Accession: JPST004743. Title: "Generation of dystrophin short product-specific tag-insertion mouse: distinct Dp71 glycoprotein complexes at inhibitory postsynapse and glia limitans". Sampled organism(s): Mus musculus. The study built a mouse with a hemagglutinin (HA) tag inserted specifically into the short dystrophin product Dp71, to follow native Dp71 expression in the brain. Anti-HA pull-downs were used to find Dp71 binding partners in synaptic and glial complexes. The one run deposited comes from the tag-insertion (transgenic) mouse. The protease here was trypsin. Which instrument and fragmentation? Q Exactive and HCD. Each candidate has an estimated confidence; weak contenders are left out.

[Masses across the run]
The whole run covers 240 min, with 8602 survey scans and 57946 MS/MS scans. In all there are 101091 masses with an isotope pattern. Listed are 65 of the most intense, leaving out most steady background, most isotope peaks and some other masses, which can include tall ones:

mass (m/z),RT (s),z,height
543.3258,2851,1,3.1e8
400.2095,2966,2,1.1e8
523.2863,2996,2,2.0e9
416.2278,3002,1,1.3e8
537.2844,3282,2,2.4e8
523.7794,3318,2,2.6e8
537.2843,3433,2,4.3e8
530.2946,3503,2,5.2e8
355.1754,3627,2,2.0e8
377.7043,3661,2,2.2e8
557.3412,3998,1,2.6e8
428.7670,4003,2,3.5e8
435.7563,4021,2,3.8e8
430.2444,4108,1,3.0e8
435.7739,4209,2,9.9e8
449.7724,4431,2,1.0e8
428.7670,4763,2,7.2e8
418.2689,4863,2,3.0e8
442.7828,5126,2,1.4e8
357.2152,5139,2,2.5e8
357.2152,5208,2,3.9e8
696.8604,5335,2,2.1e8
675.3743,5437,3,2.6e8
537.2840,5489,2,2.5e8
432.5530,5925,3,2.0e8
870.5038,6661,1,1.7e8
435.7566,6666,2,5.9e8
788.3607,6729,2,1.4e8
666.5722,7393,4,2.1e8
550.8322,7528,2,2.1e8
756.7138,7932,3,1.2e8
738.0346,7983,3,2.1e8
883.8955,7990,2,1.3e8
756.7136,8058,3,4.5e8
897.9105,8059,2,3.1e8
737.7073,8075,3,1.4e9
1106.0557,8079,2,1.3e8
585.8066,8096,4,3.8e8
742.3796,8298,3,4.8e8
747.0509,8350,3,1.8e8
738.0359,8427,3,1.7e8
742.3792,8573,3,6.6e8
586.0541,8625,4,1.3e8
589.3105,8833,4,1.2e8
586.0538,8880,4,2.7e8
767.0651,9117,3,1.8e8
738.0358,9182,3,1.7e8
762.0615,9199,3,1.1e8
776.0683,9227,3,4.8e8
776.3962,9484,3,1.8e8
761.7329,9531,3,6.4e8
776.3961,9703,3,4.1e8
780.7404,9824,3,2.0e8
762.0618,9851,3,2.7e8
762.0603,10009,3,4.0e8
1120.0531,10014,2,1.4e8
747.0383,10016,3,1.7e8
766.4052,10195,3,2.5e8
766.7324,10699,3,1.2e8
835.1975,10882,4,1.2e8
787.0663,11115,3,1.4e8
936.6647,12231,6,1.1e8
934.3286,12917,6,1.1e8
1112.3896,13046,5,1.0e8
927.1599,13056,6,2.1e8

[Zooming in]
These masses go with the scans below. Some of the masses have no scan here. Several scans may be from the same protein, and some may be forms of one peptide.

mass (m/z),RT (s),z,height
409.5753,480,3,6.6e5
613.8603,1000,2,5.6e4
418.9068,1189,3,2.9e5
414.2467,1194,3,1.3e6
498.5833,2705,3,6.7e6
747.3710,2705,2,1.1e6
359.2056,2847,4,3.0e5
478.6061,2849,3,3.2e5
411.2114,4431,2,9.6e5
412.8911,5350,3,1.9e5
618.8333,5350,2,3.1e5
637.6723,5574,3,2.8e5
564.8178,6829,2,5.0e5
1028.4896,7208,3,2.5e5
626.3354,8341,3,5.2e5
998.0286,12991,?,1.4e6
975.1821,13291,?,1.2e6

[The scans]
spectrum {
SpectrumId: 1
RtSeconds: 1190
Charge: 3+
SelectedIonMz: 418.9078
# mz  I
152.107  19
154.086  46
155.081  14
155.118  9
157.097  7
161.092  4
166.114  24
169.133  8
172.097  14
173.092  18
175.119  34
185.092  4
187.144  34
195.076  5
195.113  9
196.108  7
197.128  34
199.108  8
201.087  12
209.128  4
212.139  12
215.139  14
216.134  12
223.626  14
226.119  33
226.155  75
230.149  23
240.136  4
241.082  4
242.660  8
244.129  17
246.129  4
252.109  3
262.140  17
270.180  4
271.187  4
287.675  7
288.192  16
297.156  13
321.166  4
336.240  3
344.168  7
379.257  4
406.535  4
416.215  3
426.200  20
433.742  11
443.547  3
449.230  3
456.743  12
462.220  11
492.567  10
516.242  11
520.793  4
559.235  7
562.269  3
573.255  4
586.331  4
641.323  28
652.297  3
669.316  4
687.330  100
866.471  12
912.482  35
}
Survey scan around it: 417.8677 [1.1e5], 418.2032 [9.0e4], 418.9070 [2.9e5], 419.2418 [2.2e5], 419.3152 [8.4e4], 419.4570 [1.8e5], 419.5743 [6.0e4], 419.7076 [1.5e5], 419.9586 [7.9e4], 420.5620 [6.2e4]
Identified fragments: 262.14 = y2 +S(fo)K | 462.22 = y4 +AE | 687.33 = y6 +PQ | 344.17 = y6^2+ | 912.48 = y8 +PK | 456.74 = y8^2+ | 520.79 = y9^2+ +K | 215.14 = b2 +LT | 244.13 = y2-H2O | 573.26 = y5-NH3 | 669.32 = y6-H2O | 197.13 = b2-H2O | 187.14 = a2 | 297.16 = internal PQA | 426.20 = internal PQAE
Sequence: LTKPKPQAES(fo)K, probability 0.90
Protein: Pleiotrophin (Ptn, P63089)

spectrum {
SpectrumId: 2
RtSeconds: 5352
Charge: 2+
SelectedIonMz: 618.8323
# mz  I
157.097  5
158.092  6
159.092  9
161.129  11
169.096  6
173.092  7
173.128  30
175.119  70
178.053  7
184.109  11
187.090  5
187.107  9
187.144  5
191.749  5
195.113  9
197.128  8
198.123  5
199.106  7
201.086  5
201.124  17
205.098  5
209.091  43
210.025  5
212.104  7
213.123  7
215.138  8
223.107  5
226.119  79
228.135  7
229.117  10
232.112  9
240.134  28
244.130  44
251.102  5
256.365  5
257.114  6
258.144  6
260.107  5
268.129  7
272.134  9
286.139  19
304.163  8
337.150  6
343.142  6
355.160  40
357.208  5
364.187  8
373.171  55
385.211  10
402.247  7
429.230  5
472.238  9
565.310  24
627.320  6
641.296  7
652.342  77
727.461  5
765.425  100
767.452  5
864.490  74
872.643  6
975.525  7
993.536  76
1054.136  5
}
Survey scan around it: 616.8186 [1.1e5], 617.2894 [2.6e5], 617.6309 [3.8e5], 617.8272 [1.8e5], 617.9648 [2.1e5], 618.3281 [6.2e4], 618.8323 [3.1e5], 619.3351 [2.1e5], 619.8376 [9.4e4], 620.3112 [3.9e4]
Identified fragments: 175.12 = y1 +R | 402.25 = y3 +LN | 565.31 = y4 +Y | 652.34 = y5 +S | 765.43 = y6 +L | 864.49 = y7 +V | 993.54 = y8 +E | 244.13 = b2 +DK | 373.17 = b3 +E | 472.24 = b4 +V | 158.09 = y1-NH3 | 272.13 = y2-NH3 | 975.53 = y8-H2O | 226.12 = b2-H2O | 355.16 = b3-H2O | 173.13 = internal LS-CO | 201.12 = internal LS | 223.11 = internal SY-CO | 228.14 = internal LN | 229.12 = internal EV | 240.13 = internal KE-H2O | 251.10 = internal SY | 258.14 = internal KE | 364.19 = internal LSY
Sequence: DKEVLSYLNR, probability 0.99
Protein: Testis-specific Y-encoded-like protein 5 (Tspyl5, Q69ZB3)

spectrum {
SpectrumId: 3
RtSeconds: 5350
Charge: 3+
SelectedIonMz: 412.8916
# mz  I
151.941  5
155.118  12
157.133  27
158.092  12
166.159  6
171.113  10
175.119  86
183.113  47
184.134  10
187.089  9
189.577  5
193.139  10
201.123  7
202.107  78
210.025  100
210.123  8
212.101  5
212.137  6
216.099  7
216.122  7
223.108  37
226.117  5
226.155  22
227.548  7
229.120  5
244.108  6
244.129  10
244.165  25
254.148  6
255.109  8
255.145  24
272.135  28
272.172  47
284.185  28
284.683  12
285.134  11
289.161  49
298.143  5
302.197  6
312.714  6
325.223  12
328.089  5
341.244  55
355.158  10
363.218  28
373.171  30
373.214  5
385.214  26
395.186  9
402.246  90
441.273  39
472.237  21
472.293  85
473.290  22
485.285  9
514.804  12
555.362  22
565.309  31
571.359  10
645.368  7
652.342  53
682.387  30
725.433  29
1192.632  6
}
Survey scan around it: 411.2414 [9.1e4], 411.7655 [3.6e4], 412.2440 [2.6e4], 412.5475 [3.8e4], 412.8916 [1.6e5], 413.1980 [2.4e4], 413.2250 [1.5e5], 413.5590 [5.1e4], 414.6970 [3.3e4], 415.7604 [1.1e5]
Same neutral mass as scan 2, at another charge and at about the same time. Recurring here: scan 2's b2, b3, b4, y1, y3, y4 and y5.
Identified fragments: 175.12 = y1 +R | 289.16 = y2 +N | 402.25 = y3 +L | 565.31 = y4 +Y | 652.34 = y5 +S | 244.13 = b2 +DK | 373.17 = b3 +E | 187.09 = b3^2+ | 472.24 = b4 +V | 158.09 = y1-NH3 | 272.14 = y2-NH3 | 226.12 = b2-H2O | 355.16 = b3-H2O
Sequence: DKEVLSYLNR, probability 0.99
Protein: Testis-specific Y-encoded-like protein 5 (Tspyl5, Q69ZB3)

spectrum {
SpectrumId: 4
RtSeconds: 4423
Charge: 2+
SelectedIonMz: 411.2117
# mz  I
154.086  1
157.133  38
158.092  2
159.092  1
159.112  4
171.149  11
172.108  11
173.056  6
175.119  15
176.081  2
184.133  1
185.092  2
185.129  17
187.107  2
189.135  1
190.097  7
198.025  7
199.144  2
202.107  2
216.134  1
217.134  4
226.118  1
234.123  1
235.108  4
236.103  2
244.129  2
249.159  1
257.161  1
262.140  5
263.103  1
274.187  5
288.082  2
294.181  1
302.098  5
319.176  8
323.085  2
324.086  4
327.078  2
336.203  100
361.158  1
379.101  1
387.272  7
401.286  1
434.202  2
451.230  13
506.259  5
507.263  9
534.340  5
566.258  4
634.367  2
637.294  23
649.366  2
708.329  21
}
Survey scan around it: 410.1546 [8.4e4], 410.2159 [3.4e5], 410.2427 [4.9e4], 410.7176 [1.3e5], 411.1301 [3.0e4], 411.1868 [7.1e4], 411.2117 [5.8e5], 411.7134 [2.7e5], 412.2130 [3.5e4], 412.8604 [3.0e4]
Identified fragments: 189.14 = y1 +R(me) | 336.20 = y2 +F | 451.23 = y3 +D | 566.26 = y4 +D | 637.29 = y5 +A | 708.33 = y6 +A | 185.13 = b2 +LA | 172.11 = y1-NH3 | 319.18 = y2-NH3 | 434.20 = y3-NH3 | 157.13 = a2 | 235.11 = internal DF-CO | 263.10 = internal DF | 302.10 = internal ADD
Sequence: LAADDFR(me), probability 0.85
Protein: Keratin, type I cytoskeletal 10 (KRT10, P13645, Homo sapiens) (or a close relative), a common contaminant

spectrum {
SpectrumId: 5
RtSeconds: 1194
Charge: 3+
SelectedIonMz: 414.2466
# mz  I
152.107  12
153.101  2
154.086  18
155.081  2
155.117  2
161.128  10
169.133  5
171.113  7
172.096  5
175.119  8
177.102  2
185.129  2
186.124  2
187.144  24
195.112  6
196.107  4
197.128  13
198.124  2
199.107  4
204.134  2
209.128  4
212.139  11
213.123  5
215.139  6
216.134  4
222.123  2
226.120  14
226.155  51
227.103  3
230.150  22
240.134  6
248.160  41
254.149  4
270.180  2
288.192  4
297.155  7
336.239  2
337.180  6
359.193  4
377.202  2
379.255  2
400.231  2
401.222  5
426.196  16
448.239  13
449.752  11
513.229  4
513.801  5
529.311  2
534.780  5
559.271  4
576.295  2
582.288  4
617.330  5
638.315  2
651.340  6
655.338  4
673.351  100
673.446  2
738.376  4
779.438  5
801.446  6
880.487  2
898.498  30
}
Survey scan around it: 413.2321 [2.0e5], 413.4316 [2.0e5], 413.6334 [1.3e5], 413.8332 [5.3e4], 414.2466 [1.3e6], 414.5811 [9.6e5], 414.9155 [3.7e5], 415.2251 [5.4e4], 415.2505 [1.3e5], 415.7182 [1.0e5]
Identified fragments: -
Sequence: not identified

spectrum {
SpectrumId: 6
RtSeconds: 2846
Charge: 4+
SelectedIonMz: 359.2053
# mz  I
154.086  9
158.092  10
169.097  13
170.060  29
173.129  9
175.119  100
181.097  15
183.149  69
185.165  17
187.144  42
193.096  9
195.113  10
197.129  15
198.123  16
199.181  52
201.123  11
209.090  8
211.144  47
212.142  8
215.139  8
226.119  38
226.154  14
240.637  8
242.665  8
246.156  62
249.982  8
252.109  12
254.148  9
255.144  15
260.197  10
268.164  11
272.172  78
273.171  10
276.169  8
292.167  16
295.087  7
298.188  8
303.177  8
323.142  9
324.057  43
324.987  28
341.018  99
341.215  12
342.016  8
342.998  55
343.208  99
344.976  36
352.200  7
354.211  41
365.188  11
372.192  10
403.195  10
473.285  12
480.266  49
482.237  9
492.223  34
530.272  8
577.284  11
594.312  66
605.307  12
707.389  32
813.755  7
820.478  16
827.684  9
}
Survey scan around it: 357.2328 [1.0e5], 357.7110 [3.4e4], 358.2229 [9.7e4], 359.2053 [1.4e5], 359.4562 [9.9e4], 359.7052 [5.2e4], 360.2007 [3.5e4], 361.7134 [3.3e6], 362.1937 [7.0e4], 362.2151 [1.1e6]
Identified fragments: 175.12 = y1 +R | 272.17 = y2 +P | 343.21 = y3 +A | 480.27 = y4 +H | 240.64 = y4^2+ | 594.31 = y5 +N | 707.39 = y6 +I | 820.48 = y7 +L | 292.17 = b2 +YK | 195.11 = b3^2+ +P | 158.09 = y1-NH3 | 255.14 = y2-NH3 | 577.28 = y5-NH3 | 372.19 = b3-NH3 | 341.22 = internal LIN | 354.21 = internal KPQ
Sequence: YKPQPLINHAPR, probability 0.99
Protein: Cyclin-dependent kinase 17 (Cdk17, Q8K0D0)

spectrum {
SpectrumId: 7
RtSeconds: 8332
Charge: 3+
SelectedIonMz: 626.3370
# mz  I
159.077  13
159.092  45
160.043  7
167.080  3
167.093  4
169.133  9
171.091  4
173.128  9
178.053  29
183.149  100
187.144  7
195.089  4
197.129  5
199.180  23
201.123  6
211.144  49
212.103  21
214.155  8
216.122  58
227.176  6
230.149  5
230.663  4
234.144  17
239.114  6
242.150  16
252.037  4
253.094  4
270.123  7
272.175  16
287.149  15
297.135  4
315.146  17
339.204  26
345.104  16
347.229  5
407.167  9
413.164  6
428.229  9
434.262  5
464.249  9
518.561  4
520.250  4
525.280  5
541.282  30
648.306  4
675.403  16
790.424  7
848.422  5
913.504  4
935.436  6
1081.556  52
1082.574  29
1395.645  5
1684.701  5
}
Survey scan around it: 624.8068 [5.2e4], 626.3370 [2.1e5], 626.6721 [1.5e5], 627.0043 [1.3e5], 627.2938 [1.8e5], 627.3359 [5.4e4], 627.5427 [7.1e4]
Identified fragments: 234.14 = y2 +SK | 347.23 = y3 +L | 434.26 = y4 +S | 675.40 = y6 +LQ | 790.42 = y7 +D | 464.25 = y8^2+ +H | 1081.56 = y10 +PG | 541.28 = y10^2+ | 159.08 = b2 +SA | 339.20 = internal PIQ | 407.17 = internal PGHD | 428.23 = internal IQW | 520.25 = internal PGHDL | 525.28 = internal PIQW | 648.31 = internal PGHDLQ | 159.09 = immonium W
Sequence: SAPIQWLPGHDLQSLSK, probability 0.99
Protein: Testis-specific Y-encoded-like protein 5 (Tspyl5, Q69ZB3)

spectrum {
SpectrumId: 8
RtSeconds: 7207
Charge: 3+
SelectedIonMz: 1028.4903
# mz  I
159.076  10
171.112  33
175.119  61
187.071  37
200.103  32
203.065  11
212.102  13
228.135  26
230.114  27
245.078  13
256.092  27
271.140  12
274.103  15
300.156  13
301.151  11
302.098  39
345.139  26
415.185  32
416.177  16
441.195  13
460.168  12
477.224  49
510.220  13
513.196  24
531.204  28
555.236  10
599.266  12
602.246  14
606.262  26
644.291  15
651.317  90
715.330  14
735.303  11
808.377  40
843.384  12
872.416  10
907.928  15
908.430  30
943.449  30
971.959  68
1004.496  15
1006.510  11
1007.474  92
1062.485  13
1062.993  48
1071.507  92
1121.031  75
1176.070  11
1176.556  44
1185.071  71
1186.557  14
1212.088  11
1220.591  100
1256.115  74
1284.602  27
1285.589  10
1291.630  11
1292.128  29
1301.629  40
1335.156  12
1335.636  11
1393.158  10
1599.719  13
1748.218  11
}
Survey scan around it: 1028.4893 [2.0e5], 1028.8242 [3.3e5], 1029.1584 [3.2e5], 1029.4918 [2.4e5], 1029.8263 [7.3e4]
Identified fragments: 175.12 = y1 +R | 477.22 = y4 +AAC(cam) | 606.26 = y5 +E | 735.30 = y6 +E | 1004.50 = y8 +LR | 1301.63 = y11 +PAE | 651.32 = y11^2+ | 808.38 = y15^2+ | 872.42 = y16^2+ +Q | 907.93 = y17^2+ +A | 943.45 = y18^2+ +A | 971.96 = y19^2+ +G | 1007.47 = y20^2+ +A | 1071.51 = y21^2+ +Q | 1121.03 = y22^2+ +V | 1185.07 = y23^2+ +Q | 1220.59 = y24^2+ +A | 1256.12 = y25^2+ +A | 1291.63 = y26^2+ +A | 1335.16 = y27^2+ +S | 171.11 = b2 +LG | 300.16 = b3 +E | 415.19 = b4 +D | 644.29 = b7 +SAA | 715.33 = b8 +A | 843.38 = b9 +Q | 1186.56 = y10-H2O | 1284.60 = y11-NH3 | 1062.49 = y21-H2O^2+ | 1062.99 = y21-NH3^2+ | 1176.07 = y23-H2O^2+ | 1176.56 = y23-NH3^2+ | 1212.09 = y24-NH3^2+ | 555.24 = b6-H2O | 159.08 = internal SA | 187.07 = internal GE | 200.10 = internal AQ | 203.07 = internal DS | 212.10 = internal SAA-H2O | 228.14 = internal QV | 230.11 = internal SAA | 245.08 = internal ED | 256.09 = internal DSA-H2O | 271.14 = internal AAQ | 274.10 = internal DSA | 301.15 = internal SAAA | 302.10 = internal GED | 345.14 = internal DSAA | 908.43 = y17^2+ isotope | 1292.13 = y26^2+ isotope
Sequence: LGEDSAAAQVQAGAAQGGAEPAELREEAAC(cam)R, probability 0.99
Protein: Testis-specific Y-encoded-like protein 5 (Tspyl5, Q69ZB3)

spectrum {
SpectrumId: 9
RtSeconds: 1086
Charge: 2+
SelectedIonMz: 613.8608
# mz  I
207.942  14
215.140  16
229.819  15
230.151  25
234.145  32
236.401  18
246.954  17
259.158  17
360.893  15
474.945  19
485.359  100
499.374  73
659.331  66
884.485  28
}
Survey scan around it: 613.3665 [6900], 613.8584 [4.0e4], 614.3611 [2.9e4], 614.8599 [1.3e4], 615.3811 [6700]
Relative to scan 1, this peptide measures about 27.99 Da lighter. Shared peaks include scan 1's b2. Shifted by that mass: scan 1's y2 to 234.15, y6 to 659.33, y8 to 884.49.
Identified fragments: 234.15 = y2 +SK | 659.33 = y6 | 884.49 = y8 +PK | 215.14 = b2 +LT
Sequence: LTKPKPQAESK, probability 0.90
Protein: Pleiotrophin (Ptn, P63089)

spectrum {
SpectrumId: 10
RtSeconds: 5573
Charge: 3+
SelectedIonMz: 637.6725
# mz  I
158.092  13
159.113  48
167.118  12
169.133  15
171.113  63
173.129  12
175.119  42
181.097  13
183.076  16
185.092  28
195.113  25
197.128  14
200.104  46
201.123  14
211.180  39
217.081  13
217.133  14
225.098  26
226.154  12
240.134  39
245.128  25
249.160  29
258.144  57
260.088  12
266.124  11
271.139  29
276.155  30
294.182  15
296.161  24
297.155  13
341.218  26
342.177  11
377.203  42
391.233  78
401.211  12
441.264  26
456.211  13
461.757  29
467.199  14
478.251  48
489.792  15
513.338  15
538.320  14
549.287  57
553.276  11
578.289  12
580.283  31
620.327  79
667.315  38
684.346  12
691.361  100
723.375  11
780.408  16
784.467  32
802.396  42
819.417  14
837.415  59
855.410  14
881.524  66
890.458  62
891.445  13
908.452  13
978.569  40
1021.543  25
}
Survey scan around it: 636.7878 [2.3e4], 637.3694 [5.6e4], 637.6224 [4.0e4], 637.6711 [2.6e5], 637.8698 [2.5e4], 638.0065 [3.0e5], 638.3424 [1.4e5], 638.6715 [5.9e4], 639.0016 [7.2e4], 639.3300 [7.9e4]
Identified fragments: 276.16 = y2 +EK | 377.20 = y3 +T | 478.25 = y4 +T | 549.29 = y5 +A | 620.33 = y6 +A | 691.36 = y7 +A | 819.42 = y8 +Q | 890.46 = y9 +A | 171.11 = b2 +GI | 258.14 = b3 +S | 723.38 = b7 | 837.42 = b8 +N | 1021.54 = b10 +LA | 802.40 = y8-NH3 | 401.21 = y8-H2O^2+ | 240.13 = b3-H2O | 173.13 = internal IS-CO | 200.10 = internal AQ | 201.12 = internal IS | 225.10 = internal SH | 266.12 = internal HQ | 271.14 = internal AAQ | 342.18 = internal AAQA | 467.20 = internal SHQN
Sequence: GISLSHQNLAAQAAATTEK, probability 0.99
Protein: a variant or close relative of Capping protein inhibiting regulator of actin like (Cracdl, E9Q3M9)

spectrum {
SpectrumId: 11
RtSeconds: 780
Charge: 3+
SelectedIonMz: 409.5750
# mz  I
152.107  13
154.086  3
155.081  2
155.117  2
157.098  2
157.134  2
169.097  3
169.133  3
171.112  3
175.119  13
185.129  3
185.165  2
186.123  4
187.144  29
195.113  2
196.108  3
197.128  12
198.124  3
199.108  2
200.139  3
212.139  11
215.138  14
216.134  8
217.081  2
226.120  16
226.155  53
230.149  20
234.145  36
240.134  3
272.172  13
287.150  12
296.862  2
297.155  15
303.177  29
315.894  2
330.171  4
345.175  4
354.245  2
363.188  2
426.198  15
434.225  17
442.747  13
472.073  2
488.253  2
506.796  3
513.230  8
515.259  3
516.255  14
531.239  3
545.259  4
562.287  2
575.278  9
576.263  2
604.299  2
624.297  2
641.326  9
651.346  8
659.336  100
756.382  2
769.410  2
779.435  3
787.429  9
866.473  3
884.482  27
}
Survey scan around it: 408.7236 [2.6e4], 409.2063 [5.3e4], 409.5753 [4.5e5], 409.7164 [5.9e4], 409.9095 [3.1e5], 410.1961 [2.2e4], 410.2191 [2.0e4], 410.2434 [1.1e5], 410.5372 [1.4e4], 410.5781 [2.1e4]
Same neutral mass as scan 9, in a different charge state, but 5 min earlier. Recurring here: that scan's b2, y2, y6 and y8.
Identified fragments: 234.15 = y2 +SK | 363.19 = y3 +E | 434.23 = y4 +A | 562.29 = y5 +Q | 659.34 = y6 +P | 330.17 = y6^2+ | 787.43 = y7 +K | 884.48 = y8 +P | 442.75 = y8^2+ | 506.80 = y9^2+ +K | 215.14 = b2 +LT | 216.13 = y2-H2O | 345.18 = y3-H2O | 545.26 = y5-NH3 | 641.33 = y6-H2O | 769.41 = y7-H2O | 866.47 = y8-H2O | 197.13 = b2-H2O | 187.14 = a2 | 198.12 = internal PQ-CO | 212.14 = internal TK-H2O | 217.08 = internal ES | 226.12 = internal PQ | 226.16 = internal KP | 230.15 = internal TK | 297.16 = internal PQA | 426.20 = internal PQAE | 513.23 = internal PQAES | 651.35 = internal PKPQAE
Sequence: LTKPKPQAESK, probability 0.99
Protein: Pleiotrophin (Ptn, P63089)

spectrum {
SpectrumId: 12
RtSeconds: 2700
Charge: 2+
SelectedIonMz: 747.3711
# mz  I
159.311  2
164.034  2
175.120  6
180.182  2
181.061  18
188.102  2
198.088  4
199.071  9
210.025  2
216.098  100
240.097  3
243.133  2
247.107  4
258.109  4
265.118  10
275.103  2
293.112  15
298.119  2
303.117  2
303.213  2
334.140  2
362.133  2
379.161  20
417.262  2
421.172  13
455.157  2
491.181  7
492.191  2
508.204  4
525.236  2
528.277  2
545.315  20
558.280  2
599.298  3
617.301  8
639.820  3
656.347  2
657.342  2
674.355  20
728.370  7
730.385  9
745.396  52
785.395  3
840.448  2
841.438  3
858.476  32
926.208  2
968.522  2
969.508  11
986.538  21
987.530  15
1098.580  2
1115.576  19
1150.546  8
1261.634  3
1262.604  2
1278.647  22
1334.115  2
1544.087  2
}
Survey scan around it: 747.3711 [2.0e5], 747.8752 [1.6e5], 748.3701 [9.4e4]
Identified fragments: 303.21 = y2 +RK | 417.26 = y3 +N | 545.32 = y4 +Q | 674.36 = y5 +E | 745.40 = y6 +A | 858.48 = y7 +L | 986.54 = y8 +Q | 1115.58 = y9 +E | 1278.65 = y10 +Y | 639.82 = y10^2+ | 216.10 = b2 +SQ | 379.16 = b3 +Y | 508.20 = b4 +E | 656.35 = y5-H2O | 728.37 = y6-NH3 | 968.52 = y8-H2O | 969.51 = y8-NH3 | 198.09 = b2-H2O | 199.07 = b2-NH3 | 362.13 = b3-NH3 | 491.18 = b4-NH3 | 188.10 = a2 | 240.10 = internal EQ-H2O | 258.11 = internal EQ | 265.12 = internal YE-CO | 275.10 = internal YE-H2O | 293.11 = internal YE | 421.17 = internal QYE
Sequence: SQYEQLAEQNRK, probability 0.99
Protein: Keratin, type I cytoskeletal 10 (KRT10, P13645, Homo sapiens) (or a close relative), a common contaminant

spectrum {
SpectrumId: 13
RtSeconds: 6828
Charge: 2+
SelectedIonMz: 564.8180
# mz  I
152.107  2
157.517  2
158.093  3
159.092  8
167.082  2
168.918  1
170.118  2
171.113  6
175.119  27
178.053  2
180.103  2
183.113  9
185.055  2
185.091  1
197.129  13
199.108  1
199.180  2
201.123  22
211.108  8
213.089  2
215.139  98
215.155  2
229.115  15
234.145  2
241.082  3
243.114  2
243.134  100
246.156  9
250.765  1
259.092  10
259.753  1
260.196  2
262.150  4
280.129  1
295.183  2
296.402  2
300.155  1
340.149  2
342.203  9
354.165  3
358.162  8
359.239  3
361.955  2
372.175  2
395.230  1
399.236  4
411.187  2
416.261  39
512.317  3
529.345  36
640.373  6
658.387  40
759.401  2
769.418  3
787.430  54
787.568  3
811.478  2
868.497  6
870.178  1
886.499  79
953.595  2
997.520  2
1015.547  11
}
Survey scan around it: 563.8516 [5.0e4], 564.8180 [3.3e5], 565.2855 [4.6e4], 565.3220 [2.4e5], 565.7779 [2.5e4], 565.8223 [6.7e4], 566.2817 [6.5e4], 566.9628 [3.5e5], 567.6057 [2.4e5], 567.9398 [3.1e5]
Identified fragments: 175.12 = y1 +R | 246.16 = y2 +A | 359.24 = y3 +L | 416.26 = y4 +G | 529.35 = y5 +L | 658.39 = y6 +E | 787.43 = y7 +E | 886.50 = y8 +V | 1015.55 = y9 +E | 243.13 = b2 +LE | 342.20 = b3 +V | 158.09 = y1-NH3 | 399.24 = y4-NH3 | 512.32 = y5-NH3 | 640.37 = y6-H2O | 769.42 = y7-H2O | 215.14 = a2 | 171.11 = internal LG | 241.08 = internal EE-H2O | 259.09 = internal EE | 300.16 = internal ELG | 340.15 = internal EVE-H2O | 354.17 = internal EEL-H2O | 358.16 = internal EVE | 372.18 = internal EEL
Sequence: LEVEELGLAR, probability 0.99
Protein: Testis-specific Y-encoded-like protein 5 (Tspyl5, Q69ZB3)

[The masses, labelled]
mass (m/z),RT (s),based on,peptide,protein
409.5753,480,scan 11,LTKPKPQAESK,Ptn
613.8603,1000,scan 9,LTKPKPQAESK,Ptn
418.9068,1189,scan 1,LTKPKPQAES(fo)K,Ptn
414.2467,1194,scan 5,unlabelled,-
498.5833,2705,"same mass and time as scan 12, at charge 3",SQYEQLAEQNRK,"KRT10 of Homo sapiens (or a close relative), a contaminant"
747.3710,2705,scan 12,SQYEQLAEQNRK,"KRT10 of Homo sapiens (or a close relative), a contaminant"
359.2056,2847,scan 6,YKPQPLINHAPR,Cdk17
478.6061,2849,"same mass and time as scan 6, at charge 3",YKPQPLINHAPR,Cdk17
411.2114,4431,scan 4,LAADDFR(me),"KRT10 of Homo sapiens (or a close relative), a contaminant"
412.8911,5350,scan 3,DKEVLSYLNR,Tspyl5
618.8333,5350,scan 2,DKEVLSYLNR,Tspyl5
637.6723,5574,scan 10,GISLSHQNLAAQAAATTEK,a variant or close relative of Cracdl
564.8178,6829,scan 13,LEVEELGLAR,Tspyl5
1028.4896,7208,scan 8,LGEDSAAAQVQAGAAQGGAEPAELREEAAC(cam)R,Tspyl5
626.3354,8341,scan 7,SAPIQWLPGHDLQSLSK,Tspyl5
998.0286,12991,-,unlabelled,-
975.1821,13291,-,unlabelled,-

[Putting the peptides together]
- Scans 2, 3, 7, 8 and 13: 4 peptides of Testis-specific Y-encoded-like protein 5 (Tspyl5, Q69ZB3). These scans cover residues 44-74, 264-283 and 319-335 of its 406 residues.
- Scans 4 and 12: 2 peptides of Keratin, type I cytoskeletal 10 (KRT10, P13645, Homo sapiens), a common contaminant. These scans cover residues 229-235 and 323-334 of its 584 residues. 1 of the peptides could also come from a close relative.